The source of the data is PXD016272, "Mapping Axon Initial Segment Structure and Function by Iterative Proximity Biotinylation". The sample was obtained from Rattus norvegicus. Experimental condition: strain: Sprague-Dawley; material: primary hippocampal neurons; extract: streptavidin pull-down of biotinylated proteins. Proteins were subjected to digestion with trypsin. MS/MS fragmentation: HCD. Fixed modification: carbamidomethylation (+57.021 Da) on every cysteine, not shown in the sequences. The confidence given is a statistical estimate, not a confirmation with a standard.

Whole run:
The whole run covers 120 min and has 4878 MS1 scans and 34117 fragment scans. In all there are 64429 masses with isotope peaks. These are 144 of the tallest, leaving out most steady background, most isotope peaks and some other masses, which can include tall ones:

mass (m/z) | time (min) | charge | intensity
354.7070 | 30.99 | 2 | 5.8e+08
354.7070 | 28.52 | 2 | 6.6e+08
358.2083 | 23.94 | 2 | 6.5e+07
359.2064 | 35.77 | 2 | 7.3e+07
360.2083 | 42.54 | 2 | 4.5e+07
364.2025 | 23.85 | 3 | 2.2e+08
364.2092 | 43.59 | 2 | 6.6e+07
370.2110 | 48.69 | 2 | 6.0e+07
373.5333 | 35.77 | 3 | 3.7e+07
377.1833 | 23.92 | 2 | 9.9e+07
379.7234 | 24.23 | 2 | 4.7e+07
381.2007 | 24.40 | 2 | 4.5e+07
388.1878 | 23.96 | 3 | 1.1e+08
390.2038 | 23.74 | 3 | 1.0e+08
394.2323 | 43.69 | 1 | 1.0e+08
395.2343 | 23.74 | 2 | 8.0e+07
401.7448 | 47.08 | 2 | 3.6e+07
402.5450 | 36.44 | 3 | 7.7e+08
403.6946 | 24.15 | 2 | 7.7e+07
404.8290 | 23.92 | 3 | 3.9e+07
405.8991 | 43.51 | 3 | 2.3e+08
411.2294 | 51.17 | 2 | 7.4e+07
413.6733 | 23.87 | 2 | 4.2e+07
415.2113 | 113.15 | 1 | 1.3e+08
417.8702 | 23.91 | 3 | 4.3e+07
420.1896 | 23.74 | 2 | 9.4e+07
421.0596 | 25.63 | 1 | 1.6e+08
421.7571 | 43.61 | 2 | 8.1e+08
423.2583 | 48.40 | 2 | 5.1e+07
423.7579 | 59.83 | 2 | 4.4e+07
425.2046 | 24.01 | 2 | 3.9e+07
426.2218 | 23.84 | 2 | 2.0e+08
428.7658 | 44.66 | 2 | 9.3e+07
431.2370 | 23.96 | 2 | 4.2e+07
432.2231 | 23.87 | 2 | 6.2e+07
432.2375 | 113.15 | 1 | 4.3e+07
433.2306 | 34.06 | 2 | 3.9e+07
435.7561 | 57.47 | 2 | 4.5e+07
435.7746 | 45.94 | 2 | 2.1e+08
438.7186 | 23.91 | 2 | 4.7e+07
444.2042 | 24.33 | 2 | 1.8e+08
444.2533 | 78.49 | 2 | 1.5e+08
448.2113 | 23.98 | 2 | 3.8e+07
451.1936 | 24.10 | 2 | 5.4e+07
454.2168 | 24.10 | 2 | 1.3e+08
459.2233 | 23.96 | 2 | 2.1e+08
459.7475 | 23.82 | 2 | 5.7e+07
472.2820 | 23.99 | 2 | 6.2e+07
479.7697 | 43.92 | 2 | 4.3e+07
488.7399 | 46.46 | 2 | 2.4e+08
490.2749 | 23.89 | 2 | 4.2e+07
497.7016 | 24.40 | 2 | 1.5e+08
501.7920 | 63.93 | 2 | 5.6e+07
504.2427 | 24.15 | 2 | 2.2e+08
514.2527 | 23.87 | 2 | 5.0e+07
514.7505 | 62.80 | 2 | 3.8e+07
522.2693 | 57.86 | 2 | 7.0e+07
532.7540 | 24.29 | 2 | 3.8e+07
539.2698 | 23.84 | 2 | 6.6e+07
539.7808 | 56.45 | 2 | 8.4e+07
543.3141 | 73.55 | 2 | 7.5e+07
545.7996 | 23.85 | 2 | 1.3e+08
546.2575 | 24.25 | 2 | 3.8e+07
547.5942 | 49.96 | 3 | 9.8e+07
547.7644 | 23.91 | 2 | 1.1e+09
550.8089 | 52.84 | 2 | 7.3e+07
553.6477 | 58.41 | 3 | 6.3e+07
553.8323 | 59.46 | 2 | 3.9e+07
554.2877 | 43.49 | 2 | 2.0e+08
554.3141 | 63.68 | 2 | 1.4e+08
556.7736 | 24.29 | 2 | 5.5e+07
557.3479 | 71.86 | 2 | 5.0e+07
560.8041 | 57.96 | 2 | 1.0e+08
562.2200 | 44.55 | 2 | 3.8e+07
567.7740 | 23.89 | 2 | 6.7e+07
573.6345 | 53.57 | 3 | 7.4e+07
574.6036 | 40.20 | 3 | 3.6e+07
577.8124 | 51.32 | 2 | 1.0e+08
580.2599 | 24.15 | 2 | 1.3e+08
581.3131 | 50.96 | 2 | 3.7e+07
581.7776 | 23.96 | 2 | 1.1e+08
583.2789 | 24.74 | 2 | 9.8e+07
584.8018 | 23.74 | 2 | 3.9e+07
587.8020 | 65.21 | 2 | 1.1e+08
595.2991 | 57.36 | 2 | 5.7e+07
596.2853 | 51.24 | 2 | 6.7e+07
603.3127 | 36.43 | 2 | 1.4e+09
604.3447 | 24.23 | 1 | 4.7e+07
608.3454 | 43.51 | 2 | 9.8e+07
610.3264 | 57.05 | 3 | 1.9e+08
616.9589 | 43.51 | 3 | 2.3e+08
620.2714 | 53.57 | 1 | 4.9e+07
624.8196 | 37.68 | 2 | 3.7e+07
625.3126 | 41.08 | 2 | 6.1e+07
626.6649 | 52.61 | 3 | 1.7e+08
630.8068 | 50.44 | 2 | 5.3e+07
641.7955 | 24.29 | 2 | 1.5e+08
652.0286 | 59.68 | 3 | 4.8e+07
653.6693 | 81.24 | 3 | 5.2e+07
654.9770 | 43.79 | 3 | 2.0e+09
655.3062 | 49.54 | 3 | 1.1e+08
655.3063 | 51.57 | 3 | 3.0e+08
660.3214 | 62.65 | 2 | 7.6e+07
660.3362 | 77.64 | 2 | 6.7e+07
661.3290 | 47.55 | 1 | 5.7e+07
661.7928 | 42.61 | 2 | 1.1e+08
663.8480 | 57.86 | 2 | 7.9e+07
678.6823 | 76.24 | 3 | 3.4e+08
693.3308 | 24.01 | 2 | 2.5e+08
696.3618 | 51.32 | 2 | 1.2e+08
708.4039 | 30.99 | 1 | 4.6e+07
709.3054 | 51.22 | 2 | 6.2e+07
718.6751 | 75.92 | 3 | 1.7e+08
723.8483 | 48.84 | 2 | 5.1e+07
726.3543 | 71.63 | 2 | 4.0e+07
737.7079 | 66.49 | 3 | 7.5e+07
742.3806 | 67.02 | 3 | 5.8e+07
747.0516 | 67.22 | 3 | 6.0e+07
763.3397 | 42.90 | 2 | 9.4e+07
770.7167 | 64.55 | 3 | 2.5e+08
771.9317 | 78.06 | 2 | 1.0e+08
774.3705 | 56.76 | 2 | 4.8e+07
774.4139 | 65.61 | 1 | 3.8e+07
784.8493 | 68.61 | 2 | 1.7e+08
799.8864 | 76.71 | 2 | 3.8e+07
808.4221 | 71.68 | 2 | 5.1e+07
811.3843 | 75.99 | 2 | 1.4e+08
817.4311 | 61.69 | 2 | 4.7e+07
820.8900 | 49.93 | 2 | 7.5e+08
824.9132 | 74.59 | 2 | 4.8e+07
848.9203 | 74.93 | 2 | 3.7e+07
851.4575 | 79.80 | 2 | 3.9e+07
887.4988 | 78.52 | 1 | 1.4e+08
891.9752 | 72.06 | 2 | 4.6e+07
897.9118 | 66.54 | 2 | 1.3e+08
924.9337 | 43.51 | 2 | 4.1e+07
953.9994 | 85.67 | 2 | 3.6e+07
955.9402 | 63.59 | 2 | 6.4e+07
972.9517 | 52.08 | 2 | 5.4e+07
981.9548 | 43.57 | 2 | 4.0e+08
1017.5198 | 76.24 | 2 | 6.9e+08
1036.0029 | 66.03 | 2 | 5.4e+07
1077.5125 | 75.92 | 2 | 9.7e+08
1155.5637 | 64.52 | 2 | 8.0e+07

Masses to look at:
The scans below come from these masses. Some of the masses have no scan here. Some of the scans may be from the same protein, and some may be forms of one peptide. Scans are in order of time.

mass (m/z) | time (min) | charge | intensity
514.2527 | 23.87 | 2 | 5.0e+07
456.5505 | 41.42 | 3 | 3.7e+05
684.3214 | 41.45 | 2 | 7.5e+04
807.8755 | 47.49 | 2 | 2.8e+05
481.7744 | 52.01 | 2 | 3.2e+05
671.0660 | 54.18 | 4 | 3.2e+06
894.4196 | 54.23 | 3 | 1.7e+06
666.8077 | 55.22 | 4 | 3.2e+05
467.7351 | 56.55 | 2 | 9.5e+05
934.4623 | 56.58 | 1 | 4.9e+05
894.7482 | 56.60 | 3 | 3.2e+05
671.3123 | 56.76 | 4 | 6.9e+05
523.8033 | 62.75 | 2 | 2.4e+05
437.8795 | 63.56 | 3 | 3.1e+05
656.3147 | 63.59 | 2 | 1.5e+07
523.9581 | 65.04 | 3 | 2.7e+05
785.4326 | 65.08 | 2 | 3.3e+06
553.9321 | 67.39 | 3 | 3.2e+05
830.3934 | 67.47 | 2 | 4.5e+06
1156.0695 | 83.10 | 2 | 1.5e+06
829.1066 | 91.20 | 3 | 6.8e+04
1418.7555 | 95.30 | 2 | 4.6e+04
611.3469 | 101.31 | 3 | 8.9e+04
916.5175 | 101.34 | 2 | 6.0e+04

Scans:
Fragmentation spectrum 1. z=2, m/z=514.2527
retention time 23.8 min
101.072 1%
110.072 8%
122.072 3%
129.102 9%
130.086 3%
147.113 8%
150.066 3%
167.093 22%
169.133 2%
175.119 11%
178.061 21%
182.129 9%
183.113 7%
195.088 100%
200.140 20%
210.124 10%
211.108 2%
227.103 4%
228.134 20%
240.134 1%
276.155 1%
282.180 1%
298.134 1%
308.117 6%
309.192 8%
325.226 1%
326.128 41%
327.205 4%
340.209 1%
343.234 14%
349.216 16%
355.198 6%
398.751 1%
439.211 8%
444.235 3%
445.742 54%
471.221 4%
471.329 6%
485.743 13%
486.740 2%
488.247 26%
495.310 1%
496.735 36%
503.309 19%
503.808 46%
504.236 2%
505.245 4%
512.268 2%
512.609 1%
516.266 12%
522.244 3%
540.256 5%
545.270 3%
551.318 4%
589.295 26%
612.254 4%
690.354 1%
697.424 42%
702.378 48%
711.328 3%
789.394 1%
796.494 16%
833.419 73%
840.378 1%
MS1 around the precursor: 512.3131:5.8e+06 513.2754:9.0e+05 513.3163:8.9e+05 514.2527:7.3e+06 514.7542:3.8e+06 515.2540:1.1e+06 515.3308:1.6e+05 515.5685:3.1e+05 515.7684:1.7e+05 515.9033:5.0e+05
Peptide: GHMLTPSER (prob. 0.99)
Assignments: 195.088 b2, 833.419 y7, 702.378 y6, 326.128 b3, 589.295 y5, 488.247 y4, 167.093 a2, 485.743 y8++, 175.119 y1, 110.072 Imm-H, 439.211 b4, 308.117 b3-H2O, 540.256 b5, 471.221 y4-NH3, 505.245 precursor-H2O++, 522.244 b5-H2O, 211.108 b4-H2O++, 512.268 a5, 298.134 a3

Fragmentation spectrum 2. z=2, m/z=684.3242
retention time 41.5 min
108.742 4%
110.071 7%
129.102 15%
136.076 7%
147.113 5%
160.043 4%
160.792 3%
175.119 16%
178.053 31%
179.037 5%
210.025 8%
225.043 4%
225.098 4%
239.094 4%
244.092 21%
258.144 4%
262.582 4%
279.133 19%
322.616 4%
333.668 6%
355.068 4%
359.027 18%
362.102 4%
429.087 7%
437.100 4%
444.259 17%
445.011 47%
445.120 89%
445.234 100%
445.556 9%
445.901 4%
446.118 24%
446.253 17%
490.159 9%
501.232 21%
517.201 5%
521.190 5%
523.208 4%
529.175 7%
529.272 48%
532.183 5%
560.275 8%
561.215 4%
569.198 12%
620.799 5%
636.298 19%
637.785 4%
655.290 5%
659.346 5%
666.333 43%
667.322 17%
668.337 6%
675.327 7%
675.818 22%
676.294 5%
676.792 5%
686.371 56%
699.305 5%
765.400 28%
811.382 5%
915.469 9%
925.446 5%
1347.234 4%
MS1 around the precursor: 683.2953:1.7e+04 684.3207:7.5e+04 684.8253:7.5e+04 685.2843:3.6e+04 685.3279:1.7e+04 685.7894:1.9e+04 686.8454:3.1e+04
Peptide: GADMDIVHPQER (prob. 0.99)
Assignments: 529.272 y4, 666.333 y5, 765.400 y6, 244.092 b3, 175.119 y1, 490.159 b5, 110.071 Imm-H, 362.102 DMD internal

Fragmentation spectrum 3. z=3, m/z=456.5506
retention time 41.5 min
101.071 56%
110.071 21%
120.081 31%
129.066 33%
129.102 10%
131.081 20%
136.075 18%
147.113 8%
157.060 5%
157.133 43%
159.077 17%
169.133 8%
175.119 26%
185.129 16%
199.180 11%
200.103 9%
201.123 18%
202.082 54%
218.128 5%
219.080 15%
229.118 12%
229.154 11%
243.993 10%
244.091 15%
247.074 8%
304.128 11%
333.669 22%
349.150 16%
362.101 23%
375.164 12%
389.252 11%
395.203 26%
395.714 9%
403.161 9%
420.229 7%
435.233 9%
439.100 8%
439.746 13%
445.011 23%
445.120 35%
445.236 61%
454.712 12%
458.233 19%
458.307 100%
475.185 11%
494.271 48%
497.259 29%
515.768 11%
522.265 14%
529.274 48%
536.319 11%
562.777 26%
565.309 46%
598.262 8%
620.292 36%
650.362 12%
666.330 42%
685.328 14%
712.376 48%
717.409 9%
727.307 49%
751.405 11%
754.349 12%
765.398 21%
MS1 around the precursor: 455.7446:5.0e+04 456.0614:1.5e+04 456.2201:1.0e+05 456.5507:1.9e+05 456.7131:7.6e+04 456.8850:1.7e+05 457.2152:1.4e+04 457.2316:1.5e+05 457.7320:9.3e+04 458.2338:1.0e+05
The same neutral mass as scan 2, at another charge and at about the same time. The peaks in common include that scan's b3, y1, y4, y5 and y6.
Peptide: GADMDIVHPQER (prob. 0.99)
Assignments: 101.071 a2, 529.274 y4, 666.330 y5, 620.292 y10++, 129.066 b2, 497.259 y8++, 175.119 y1, 562.777 y9++, 362.101 DMD internal, 333.669 y5++, 765.398 y6, 110.071 Imm-H, 244.091 b3, 439.746 y7++, 475.185 DMDI internal

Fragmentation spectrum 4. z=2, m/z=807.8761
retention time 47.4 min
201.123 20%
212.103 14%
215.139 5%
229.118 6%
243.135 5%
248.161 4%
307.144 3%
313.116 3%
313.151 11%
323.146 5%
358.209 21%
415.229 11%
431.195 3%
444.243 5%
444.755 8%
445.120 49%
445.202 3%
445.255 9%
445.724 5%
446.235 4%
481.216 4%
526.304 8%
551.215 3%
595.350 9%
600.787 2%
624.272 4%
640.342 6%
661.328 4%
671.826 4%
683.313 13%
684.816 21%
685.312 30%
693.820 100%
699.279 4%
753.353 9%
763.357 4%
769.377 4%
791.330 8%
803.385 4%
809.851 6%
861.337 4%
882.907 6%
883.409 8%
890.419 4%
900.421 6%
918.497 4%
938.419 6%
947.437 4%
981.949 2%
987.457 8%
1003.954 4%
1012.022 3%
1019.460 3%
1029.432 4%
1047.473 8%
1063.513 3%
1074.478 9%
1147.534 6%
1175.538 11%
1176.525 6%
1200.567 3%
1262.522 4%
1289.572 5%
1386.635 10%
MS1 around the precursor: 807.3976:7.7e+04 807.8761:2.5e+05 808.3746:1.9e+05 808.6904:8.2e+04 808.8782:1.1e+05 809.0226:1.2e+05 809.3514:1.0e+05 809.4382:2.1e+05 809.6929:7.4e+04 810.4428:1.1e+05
Peptide: DIPNTSSMENPAPNK (prob. 0.99)
Assignments: 693.820 y13++, 685.312 y13-NH3++, 358.209 y3, 684.816 y13-H2O++, 201.123 a2, 212.103 PN internal, 313.151 PNT internal, 1175.538 y11, 1386.635 y13, 987.457 y9, 526.304 y5, 900.421 y8, 229.118 b2, 640.342 y6, 1289.572 y12, 769.377 y7

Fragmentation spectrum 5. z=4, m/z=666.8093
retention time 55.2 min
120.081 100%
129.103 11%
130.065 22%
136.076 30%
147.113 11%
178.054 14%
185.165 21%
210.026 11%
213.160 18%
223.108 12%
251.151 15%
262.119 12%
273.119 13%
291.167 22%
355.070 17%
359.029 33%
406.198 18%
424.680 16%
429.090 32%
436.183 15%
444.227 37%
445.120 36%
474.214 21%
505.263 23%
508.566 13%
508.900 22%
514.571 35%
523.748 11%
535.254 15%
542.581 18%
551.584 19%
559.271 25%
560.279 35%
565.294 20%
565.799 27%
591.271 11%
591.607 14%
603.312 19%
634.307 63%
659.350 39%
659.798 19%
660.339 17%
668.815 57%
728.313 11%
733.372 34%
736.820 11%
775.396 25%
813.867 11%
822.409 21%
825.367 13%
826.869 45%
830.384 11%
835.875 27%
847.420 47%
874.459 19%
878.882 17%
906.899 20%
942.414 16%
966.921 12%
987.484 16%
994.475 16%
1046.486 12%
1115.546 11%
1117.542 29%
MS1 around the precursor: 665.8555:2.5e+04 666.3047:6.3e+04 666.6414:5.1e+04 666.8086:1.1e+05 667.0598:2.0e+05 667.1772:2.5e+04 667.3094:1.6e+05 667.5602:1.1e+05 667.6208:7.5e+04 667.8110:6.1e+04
Peptide: LHDEDHTVVASNN[Ammonia-loss]GPTFNVEVDGSK (prob. 0.50) / LHDEDHTVVASN[Ammonia-loss]NGPTFNVEVDGSK (prob. 0.20) / none of these (prob. 0.30)
Assignments for the first candidate: 120.081 Imm-F, 634.307 y6, 847.420 y8, 826.869 b16-H2O++, 733.372 y7, 1117.542 b10, 835.875 b16++, 559.271 b10++, 505.263 y5, 291.167 y3, 474.214 b8++, 659.798 b12++, 406.198 y4, 994.475 y9, 424.680 b7++, 251.151 b2, 273.119 ASN internal, 262.119 FN internal, 1046.486 b9, 736.820 b14++, 129.103 y1-H2O, 523.748 b9++, 830.384 y8-NH3, 147.113 y1, 728.313 b14-NH3++

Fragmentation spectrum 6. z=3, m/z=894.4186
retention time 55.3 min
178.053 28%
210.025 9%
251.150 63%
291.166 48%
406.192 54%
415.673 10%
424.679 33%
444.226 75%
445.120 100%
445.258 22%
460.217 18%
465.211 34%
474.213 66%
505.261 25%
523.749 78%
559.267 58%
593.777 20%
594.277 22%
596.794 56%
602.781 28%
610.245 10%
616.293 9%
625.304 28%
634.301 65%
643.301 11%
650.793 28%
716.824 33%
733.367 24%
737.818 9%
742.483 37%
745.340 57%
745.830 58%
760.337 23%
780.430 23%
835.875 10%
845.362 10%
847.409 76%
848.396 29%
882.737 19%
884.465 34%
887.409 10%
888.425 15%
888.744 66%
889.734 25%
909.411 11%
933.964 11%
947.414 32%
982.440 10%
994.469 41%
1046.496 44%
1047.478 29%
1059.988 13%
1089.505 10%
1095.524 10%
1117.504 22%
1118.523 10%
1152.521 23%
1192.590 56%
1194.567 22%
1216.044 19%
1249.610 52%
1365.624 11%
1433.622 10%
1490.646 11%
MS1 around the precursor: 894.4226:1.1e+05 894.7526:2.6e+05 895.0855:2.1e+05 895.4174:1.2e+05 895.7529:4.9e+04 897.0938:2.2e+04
Peptide: LHDEDHTVVASNNGPTFNVEVDGSK (prob. 0.99)
Assignments: 523.749 b9++, 847.409 y8, 888.744 precursor-NH3+++, 474.213 b8++, 634.301 y6, 251.150 b2, 559.267 b10++, 745.340 b14++, 596.794 y11++, 1192.590 y11, 406.192 y4, 1249.610 y12, 291.166 y3, 1046.496 b9, 994.469 y9, 465.211 b8-H2O++, 716.824 b13++, 424.679 b7++, 947.414 b8, 650.793 b12-H2O++, 625.304 y12++, 602.781 b11++, 505.261 y5, 733.367 y7, 594.277 b11-H2O++ iso1, 593.777 b11-H2O++, 1216.044 y23++, 460.217 PTFN internal, 888.425 precursor-H2O+++, 909.411 b17-NH3++, 415.673 b7-H2O++, 1095.524 y10, 835.875 b16-NH3++, 610.245 b5, 616.293 y6-H2O

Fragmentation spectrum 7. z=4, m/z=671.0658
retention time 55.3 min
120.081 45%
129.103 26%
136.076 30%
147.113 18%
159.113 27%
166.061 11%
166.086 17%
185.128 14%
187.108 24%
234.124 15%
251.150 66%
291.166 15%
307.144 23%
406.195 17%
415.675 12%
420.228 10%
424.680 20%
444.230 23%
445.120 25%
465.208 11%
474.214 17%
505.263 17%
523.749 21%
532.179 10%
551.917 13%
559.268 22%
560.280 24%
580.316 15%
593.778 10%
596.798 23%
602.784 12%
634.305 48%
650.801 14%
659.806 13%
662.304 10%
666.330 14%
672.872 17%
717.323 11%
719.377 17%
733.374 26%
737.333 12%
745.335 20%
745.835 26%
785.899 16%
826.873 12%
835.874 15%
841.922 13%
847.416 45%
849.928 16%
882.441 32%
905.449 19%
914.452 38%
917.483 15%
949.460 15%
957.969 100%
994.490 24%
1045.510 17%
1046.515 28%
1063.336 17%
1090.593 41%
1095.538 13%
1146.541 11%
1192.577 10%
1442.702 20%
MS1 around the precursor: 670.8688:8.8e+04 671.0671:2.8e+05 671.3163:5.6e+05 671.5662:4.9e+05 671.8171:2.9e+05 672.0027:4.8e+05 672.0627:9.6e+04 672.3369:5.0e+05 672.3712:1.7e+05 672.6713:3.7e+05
The same neutral mass as scan 6, in a different charge state and at about the same time. Shared peaks include scan 6's y5, y6, y7, y8, y9, y10, y11 and y11++.
Peptide: LHDEDHTVVASNNGPTFNVEVDGSK (prob. 0.99)
Assignments: 251.150 b2, 634.305 y6, 120.081 Imm-F, 847.416 y8, 733.374 y7, 129.103 y1-H2O, 745.835 b14++ iso1, 994.490 y9, 596.798 y11++, 559.268 b10++, 523.749 b9++, 424.680 b7++, 745.335 b14++, 147.113 y1, 474.214 b8++, 406.195 y4, 505.263 y5, 291.166 y3, 835.874 b16-NH3++, 650.801 b12-H2O++, 659.806 b12++, 1095.538 y10, 602.784 b11++, 415.675 b7-H2O++, 465.208 b8-H2O++, 593.778 b11-H2O++, 1192.577 y11

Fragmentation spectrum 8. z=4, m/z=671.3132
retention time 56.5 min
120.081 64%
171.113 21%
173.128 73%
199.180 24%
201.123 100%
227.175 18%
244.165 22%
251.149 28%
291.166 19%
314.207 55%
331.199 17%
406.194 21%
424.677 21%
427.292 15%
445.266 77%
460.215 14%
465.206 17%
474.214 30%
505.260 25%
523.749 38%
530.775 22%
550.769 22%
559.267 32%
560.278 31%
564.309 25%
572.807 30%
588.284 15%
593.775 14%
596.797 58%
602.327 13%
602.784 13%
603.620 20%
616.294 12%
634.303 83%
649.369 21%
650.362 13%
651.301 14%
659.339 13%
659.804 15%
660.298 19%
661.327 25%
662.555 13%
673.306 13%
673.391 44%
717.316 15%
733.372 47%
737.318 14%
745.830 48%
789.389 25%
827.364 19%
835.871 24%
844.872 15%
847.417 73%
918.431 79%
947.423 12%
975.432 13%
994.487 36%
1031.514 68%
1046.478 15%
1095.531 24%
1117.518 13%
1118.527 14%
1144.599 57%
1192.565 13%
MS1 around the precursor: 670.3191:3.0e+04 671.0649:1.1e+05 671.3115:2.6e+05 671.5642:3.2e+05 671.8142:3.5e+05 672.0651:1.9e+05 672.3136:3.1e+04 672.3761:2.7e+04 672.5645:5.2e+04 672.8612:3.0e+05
Relative to scan 7, the neutral mass is about 0.99 Da heavier. The peaks in common include that scan's y4, y5, y6, y7, y8, y9, y10 and y11++. Shifted by that mass, divided by the ion's charge: that scan's b14++ to 745.830.
Peptide: LHDEDHTVVASNN[Deamidated]GPTFNVEVDGSK (prob. 0.80) / LHDEDHTVVASN[Deamidated]NGPTFNVEVDGSK (prob. 0.15)
Assignments for the first candidate: 201.123 TV internal, 634.303 y6, 847.417 y8, 173.128 TV-CO internal, 120.081 Imm-F, 596.797 y11++, 745.830 b14++, 733.372 y7, 523.749 b9++, 994.487 y9, 559.267 b10++, 474.214 b8++, 251.149 b2, 505.260 y5, 1095.531 y10, 835.871 b16-H2O++, 424.677 b7++, 171.113 VA internal, 406.194 y4, 291.166 y3, 465.206 b8-H2O++, 1046.478 b9, 659.804 b12++, 717.316 b13++, 588.284 y11-NH3++, 844.872 b16++, 460.215 PTFN internal, 593.775 b11-H2O++, 737.318 b14-NH3++, 1118.527 b10 iso1, 1117.518 b10, 602.784 b11++, 975.432 b18++, 947.423 b8, 616.294 y6-H2O

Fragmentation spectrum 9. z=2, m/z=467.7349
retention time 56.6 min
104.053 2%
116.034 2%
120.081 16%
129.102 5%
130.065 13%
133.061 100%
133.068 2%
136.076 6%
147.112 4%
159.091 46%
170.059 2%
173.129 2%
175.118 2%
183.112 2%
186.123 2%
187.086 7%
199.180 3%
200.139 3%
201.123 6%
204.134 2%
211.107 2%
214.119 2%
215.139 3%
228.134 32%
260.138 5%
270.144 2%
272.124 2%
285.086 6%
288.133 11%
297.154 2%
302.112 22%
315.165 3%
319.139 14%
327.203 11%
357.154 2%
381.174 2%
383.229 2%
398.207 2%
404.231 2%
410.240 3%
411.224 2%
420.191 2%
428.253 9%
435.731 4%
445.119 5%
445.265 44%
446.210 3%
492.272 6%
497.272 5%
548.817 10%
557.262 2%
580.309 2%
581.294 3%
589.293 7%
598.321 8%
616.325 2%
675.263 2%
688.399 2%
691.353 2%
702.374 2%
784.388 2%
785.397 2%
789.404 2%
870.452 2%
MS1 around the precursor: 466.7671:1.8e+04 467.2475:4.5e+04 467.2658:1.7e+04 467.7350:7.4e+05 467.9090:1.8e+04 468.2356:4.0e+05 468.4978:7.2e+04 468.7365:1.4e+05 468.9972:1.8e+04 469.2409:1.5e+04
Peptide: LNVTSTWN (prob. 0.99)
Assignments: 133.061 y1, 159.091 Imm-W, 228.134 b2, 302.112 y2-NH3, 319.139 y2, 327.203 b3, 288.133 TW internal, 428.253 b4, 598.321 b6-H2O, 201.123 VT internal, 260.138 TW-CO internal, 497.272 b5-H2O, 315.165 NVT internal, 410.240 b4-H2O, 200.139 a2, 214.119 NV internal, 186.123 NV-CO internal, 183.112 VT-H2O internal, 420.191 y3, 784.388 b7-H2O, 211.107 b2-NH3, 411.224 b4-NH3, 173.129 VT-CO internal, 616.325 b6, 297.154 NVT-H2O internal, 116.034 y1-NH3

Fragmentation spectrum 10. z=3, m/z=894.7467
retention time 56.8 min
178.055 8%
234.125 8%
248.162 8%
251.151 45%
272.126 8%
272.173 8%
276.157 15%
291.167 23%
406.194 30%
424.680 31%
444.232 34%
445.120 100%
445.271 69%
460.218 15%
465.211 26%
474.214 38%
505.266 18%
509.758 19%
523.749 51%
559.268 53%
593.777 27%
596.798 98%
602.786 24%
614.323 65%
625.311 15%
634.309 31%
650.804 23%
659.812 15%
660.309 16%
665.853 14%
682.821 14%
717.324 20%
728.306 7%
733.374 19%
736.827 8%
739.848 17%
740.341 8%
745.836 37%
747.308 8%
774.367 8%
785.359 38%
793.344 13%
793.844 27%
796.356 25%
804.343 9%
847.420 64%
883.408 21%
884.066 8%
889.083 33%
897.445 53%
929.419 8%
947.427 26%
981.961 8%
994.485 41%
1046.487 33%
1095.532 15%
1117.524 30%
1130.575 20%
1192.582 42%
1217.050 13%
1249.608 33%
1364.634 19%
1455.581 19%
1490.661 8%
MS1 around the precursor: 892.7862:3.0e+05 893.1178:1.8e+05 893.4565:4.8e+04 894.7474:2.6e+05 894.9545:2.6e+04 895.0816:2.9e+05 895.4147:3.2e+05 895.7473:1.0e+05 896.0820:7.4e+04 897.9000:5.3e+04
Relative to scan 7, this peptide measures about 0.98 Da heavier. Recurring here: scan 7's y5, y6, y7, y8, y9, y10, y11 and y11++. Shifted by that mass, divided by the ion's charge: that scan's b14++ to 745.836.
Peptide: LHDEDHTVVASNN[Deamidated]GPTFNVEVDGSK (prob. 0.98)
Assignments: 596.798 y11++, 847.420 y8, 559.268 b10++, 523.749 b9++, 251.151 b2, 1192.582 y11, 994.485 y9, 785.359 b15-H2O++, 474.214 b8++, 745.836 b14++, 889.083 precursor-NH3+++, 1046.487 b9, 1249.608 y12, 424.680 b7++, 634.309 y6, 406.194 y4, 1117.524 b10, 593.777 b11-H2O++, 947.427 b8, 465.211 b8-H2O++, 602.786 b11++, 650.804 b12-H2O++, 291.167 y3, 717.324 b13++, 733.374 y7, 1364.634 y13, 505.266 y5, 739.848 y14++, 660.309 b12++ iso1, 659.812 b12++, 625.311 y12++, 460.218 PTFN internal, 1095.532 y10, 682.821 y13++, 774.367 y15-H2O++, 929.419 b8-H2O, 272.126 VDG internal, 747.308 b6, 736.827 b14-H2O++, 1490.661 b14

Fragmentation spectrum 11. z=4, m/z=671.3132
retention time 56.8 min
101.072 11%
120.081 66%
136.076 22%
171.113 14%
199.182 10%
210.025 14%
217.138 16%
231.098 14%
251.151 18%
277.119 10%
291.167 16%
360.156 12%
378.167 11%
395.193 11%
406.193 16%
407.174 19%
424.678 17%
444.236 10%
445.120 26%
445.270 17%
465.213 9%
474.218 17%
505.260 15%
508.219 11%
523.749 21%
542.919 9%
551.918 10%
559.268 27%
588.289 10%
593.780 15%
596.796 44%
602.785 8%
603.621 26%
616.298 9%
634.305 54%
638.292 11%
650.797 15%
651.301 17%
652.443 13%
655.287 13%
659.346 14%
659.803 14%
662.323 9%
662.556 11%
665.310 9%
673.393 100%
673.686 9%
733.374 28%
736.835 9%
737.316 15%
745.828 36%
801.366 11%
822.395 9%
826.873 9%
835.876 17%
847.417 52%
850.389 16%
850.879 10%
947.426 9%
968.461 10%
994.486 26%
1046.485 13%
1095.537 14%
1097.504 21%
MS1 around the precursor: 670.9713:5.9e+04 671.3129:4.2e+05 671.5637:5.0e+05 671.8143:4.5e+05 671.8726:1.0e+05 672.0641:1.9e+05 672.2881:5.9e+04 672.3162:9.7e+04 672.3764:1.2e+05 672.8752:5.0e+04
Same neutral mass as scan 10, at another charge and at about the same time. The peaks in common include scan 10's y4, y5, y6, y7, y8, y9, y10 and y11++.
Peptide: LHDEDHTVVASNN[Deamidated]GPTFNVEVDGSK (prob. 0.90)
Assignments: 120.081 Imm-F, 634.305 y6, 847.417 y8, 596.796 y11++, 745.828 b14++, 733.374 y7, 559.268 b10++, 994.486 y9, 523.749 b9++, 251.151 b2, 651.301 b12-H2O++ iso1, 474.218 b8++, 835.876 b16-H2O++, 424.678 b7++, 406.193 y4, 291.167 y3, 737.316 b14-NH3++, 505.260 y5, 650.797 b12-H2O++, 593.780 b11-H2O++, 659.803 b12++, 1095.537 y10, 171.113 VA internal, 1046.485 b9, 968.461 y19++, 588.289 y11-NH3++, 616.298 y6-H2O, 947.426 b8, 465.213 b8-H2O++, 602.785 b11++

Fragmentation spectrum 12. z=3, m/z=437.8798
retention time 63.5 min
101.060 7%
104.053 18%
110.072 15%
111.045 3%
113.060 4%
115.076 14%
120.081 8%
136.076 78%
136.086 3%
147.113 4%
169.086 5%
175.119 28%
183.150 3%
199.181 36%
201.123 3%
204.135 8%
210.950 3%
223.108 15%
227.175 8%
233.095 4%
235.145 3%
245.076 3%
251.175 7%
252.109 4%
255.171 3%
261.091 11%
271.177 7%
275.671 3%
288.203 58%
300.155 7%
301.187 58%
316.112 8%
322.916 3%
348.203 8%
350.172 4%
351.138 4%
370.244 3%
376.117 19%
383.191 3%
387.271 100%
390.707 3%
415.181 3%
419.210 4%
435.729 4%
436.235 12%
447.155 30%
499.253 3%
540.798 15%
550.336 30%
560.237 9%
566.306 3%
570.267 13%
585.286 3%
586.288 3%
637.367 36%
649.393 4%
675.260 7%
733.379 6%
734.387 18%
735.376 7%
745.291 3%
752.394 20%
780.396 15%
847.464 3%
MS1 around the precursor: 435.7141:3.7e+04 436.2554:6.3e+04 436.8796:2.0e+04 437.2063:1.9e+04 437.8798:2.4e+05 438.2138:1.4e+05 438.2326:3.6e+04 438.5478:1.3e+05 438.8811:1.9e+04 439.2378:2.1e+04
Peptide: MEDALDSYVIR (prob. 0.99)
Assignments: 387.271 y3, 136.076 Imm-Y, 288.203 y2, 637.367 y5, 447.155 b4, 550.336 y4, 175.119 y1, 752.394 y6, 376.117 b3, 104.053 Imm-M, 734.387 y6-H2O, 261.091 b2, 560.237 b5, 316.112 EDA internal, 300.155 DAL internal, 271.177 y2-NH3, 675.260 b6, 233.095 a2, 350.172 SYV internal, 245.076 ED internal, 275.671 y4++, 415.181 DALD internal, 847.464 y7-H2O, 370.244 y3-NH3

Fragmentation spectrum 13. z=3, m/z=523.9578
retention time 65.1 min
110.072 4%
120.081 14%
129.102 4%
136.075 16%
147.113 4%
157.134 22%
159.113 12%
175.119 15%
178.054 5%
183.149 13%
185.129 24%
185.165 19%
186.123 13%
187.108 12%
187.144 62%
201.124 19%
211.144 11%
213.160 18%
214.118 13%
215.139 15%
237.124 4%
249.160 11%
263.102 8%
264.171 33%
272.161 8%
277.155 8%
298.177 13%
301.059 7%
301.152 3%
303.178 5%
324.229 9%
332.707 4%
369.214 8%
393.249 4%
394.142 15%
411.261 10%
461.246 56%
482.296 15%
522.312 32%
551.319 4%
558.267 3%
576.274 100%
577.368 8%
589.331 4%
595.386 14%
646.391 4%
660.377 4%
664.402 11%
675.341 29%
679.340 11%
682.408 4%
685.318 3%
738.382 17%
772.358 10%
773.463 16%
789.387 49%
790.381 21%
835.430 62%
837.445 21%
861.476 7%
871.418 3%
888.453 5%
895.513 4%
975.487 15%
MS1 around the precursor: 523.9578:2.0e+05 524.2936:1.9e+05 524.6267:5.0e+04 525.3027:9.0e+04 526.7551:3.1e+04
Peptide: LASPLLSVNVDGTQR (prob. 0.99)
Assignments: 576.274 y5, 461.246 y4, 789.387 y7, 675.341 y6, 185.129 b2, 157.134 a2, 201.124 LS internal, 975.487 y9, 175.119 y1, 482.296 b5, 595.386 b6, 183.149 PL-CO internal, 186.123 VN-CO internal, 214.118 VN internal, 298.177 SPL internal, 187.108 SV internal, 159.113 SV-CO internal, 664.402 b7-H2O, 211.144 PL internal, 772.358 y7-NH3, 411.261 SPLL internal, 324.229 PLL internal, 577.368 b6-H2O, 369.214 b4, 272.161 b3, 888.453 y8, 303.178 y2, 682.408 b7, 558.267 y5-H2O, 301.152 SVN internal, 871.418 y8-NH3

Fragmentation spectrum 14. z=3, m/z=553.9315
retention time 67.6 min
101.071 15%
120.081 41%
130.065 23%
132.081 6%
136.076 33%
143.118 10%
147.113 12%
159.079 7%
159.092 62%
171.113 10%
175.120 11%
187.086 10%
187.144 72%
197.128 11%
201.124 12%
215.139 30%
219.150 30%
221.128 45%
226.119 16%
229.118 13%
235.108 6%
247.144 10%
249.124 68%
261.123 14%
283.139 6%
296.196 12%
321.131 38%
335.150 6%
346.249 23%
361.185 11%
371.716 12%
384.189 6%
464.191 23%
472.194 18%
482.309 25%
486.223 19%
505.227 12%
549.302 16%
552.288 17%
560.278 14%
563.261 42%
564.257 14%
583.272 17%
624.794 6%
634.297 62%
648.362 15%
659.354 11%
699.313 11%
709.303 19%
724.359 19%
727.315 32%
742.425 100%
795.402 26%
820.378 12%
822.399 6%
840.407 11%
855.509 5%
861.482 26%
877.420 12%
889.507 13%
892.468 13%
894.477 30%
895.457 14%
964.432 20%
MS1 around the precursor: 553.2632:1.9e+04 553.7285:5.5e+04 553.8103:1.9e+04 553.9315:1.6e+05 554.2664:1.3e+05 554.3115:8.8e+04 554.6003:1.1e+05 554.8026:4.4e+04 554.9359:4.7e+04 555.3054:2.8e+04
Peptide: QEDIPISGWAVECR (prob. 0.99)
Assignments: 159.092 Imm-W, 634.297 y5, 563.261 y4, 464.191 y3, 964.432 y8, 486.223 b4, 583.272 b5, 101.071 a1, 820.378 y6, 175.120 y1, 840.407 b8, 822.399 b8-H2O, 335.150 y2

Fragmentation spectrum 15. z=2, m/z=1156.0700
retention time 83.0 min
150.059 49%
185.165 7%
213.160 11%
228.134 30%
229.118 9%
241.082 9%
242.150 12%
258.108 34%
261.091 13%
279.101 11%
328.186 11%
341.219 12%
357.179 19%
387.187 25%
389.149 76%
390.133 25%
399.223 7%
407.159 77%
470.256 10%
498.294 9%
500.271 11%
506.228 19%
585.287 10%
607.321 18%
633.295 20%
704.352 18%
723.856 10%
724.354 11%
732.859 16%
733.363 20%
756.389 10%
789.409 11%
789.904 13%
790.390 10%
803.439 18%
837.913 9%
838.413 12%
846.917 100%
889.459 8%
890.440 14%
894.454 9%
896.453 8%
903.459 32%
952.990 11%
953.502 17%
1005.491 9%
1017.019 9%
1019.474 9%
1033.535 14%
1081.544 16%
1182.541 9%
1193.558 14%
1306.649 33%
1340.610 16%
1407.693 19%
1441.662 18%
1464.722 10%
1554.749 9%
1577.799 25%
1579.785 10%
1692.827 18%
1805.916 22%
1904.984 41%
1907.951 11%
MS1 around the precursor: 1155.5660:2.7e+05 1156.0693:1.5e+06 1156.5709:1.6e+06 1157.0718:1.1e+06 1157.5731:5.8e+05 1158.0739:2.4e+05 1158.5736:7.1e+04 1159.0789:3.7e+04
Peptide: LQVEHPVTECITGLDLVQEM (prob. 0.99)
Assignments: 846.917 b15++, 407.159 y3, 389.149 y3-H2O, 150.059 y1, 1904.984 b17, 258.108 QE internal, 1306.649 b11, 903.459 b16++, 228.134 QV internal, 390.133 y3-NH3, 1577.799 b14, 387.187 TGLD internal, 1805.916 b16, 733.363 b13++ iso1, 1407.693 b12, 357.179 QVE internal, 506.228 y4, 1692.827 b15, 803.439 b7, 704.352 b12++, 607.321 b5, 732.859 b13++, 1081.544 b19++, 1193.558 b10, 1033.535 b9, 261.091 y2-H2O, 789.904 b14++ iso1, 341.219 b3, 242.150 b2, 838.413 b15-NH3++, 952.990 b17++, 213.160 LV internal, 328.186 DLV internal, 724.354 b13-NH3++, 789.409 b14++, 279.101 y2, 723.856 b13-H2O++, 470.256 b4, 1464.722 b13, 1005.491 y9, 1017.019 b18++, 894.454 b16-H2O++, 837.913 b15-H2O++, 229.118 VE internal, 185.165 LV-CO internal, 399.223 GLDL internal

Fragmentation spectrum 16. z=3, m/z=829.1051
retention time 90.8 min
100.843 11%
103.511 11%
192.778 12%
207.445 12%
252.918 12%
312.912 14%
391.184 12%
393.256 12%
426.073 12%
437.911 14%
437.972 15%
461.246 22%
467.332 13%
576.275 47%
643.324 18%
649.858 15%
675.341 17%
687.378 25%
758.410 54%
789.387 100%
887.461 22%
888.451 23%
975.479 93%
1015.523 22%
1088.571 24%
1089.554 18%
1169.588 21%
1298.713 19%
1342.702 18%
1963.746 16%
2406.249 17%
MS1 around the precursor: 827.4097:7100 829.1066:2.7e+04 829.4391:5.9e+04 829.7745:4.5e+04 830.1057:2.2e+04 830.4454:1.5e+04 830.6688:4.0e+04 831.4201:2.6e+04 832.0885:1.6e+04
Compared with scan 13, this peptide measures about 915.44 Da heavier. Shared peaks include that scan's y4, y5, y6, y7, y8 and y9.
Peptide: LNVTSTWNLASPLLSVNVDGTQR (prob. 0.90)
Assignments: 789.387 y7, 975.479 y9, 576.275 y5, 1088.571 y10, 888.451 y8, 461.246 y4, 1169.588 b11-H2O, 1298.713 y12, 675.341 y6, 649.858 y12++

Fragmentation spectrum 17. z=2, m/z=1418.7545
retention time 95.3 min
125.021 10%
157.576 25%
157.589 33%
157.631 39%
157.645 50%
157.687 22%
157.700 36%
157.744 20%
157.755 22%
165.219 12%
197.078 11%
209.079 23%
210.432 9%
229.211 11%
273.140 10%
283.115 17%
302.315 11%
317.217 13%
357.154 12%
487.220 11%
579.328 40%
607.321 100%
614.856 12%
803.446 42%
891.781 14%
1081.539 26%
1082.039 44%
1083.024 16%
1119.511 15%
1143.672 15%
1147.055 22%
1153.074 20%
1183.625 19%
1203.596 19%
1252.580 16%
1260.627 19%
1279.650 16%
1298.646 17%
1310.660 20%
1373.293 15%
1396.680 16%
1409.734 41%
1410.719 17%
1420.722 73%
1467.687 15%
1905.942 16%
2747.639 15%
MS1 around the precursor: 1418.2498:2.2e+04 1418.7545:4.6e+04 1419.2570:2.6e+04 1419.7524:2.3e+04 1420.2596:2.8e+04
Peptide: LQVEHPVTECITGLDLVQEMILVAK picked at isotope +1 (prob. 0.65) / none of these (prob. 0.35)
Assignments: 607.321 b5, 1082.039 b19++ iso1, 803.446 b7, 1409.734 precursor-NH3++, 1081.539 b19++, 1147.055 b20++, 1203.596 b21++, 1183.625 y21++, 1143.672 y10, 317.217 y3

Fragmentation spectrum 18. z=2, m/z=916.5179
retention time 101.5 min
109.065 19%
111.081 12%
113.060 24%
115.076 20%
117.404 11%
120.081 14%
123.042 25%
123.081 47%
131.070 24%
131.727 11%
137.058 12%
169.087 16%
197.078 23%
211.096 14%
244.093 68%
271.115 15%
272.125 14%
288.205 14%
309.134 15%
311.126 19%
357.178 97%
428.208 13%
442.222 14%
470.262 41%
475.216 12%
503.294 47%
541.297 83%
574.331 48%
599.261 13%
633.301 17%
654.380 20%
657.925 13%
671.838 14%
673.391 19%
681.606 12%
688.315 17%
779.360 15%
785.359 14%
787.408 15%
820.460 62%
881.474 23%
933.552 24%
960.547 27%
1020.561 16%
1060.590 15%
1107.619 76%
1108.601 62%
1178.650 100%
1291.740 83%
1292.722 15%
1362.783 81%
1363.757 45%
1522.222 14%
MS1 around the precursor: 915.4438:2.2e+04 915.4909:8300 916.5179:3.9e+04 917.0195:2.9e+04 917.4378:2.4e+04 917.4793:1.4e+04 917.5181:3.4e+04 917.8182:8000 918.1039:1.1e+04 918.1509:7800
Peptide: DQLLAIASSLFVASQLR (prob. 0.99)
Assignments: 1178.650 y11, 357.178 b3, 1291.740 y12, 541.297 b5, 1362.783 y13, 1107.619 y10, 244.093 b2, 820.460 y7, 574.331 y5, 503.294 y4, 470.262 b4, 933.552 y8, 881.474 b9-H2O, 654.380 b6, 673.391 y6, 120.081 Imm-F, 288.205 y2

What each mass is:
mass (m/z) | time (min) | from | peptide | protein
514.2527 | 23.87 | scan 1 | GHMLTPSER | Pcca
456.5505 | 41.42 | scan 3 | GADMDIVHPQER | Adgrb3
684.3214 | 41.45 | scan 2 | GADMDIVHPQER | Adgrb3
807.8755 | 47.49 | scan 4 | DIPNTSSMENPAPNK | Adgrb3
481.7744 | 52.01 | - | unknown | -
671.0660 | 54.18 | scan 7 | LHDEDHTVVASNNGPTFNVEVDGSK | Pcca
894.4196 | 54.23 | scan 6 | LHDEDHTVVASNNGPTFNVEVDGSK | Pcca
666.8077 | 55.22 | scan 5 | LHDEDHTVVASNN[Ammonia-loss]GPTFNVEVDGSK (uncertain) | Pcca, if the peptide is right
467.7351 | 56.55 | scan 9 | LNVTSTWN | Pcca
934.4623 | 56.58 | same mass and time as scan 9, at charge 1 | LNVTSTWN | Pcca
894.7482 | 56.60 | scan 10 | LHDEDHTVVASNN[Deamidated]GPTFNVEVDGSK | Pcca
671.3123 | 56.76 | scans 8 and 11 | LHDEDHTVVASNN[Deamidated]GPTFNVEVDGSK | Pcca
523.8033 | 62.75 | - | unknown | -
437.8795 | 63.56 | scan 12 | MEDALDSYVIR | Pcca
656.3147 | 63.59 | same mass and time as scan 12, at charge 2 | MEDALDSYVIR | Pcca
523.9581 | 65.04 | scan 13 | LASPLLSVNVDGTQR | Pcca
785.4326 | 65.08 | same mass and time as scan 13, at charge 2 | LASPLLSVNVDGTQR | Pcca
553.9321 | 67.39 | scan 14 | QEDIPISGWAVECR | Pcca
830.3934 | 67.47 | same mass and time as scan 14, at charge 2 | QEDIPISGWAVECR | Pcca
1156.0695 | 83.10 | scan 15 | LQVEHPVTECITGLDLVQEM | Pcca
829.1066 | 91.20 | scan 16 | LNVTSTWNLASPLLSVNVDGTQR | Pcca
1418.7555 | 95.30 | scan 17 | LQVEHPVTECITGLDLVQEMILVAK picked at isotope +1 (uncertain) | Pcca, if the peptide is right
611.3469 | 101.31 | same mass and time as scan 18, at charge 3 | DQLLAIASSLFVASQLR | Pcca
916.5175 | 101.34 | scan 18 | DQLLAIASSLFVASQLR | Pcca

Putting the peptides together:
- Scans 1, 6, 7, 8, 9, 10, 11, 12, 13, 14, 15, 16 and 18: 9 peptides of Propionyl-CoA carboxylase alpha chain, mitochondrial (Pcca, P14882). These scans cover residues 363-382, 395-408, 475-485, 523-548 and 574-621 of its 737 residues. Scans 5 and 17 may belong here too.
- Scans 2, 3 and 4: 2 peptides of Adhesion G protein-coupled receptor B3 (Adgrb3, D4A831). These scans cover residues 1291-1302 and 1453-1467 of its 1522 residues.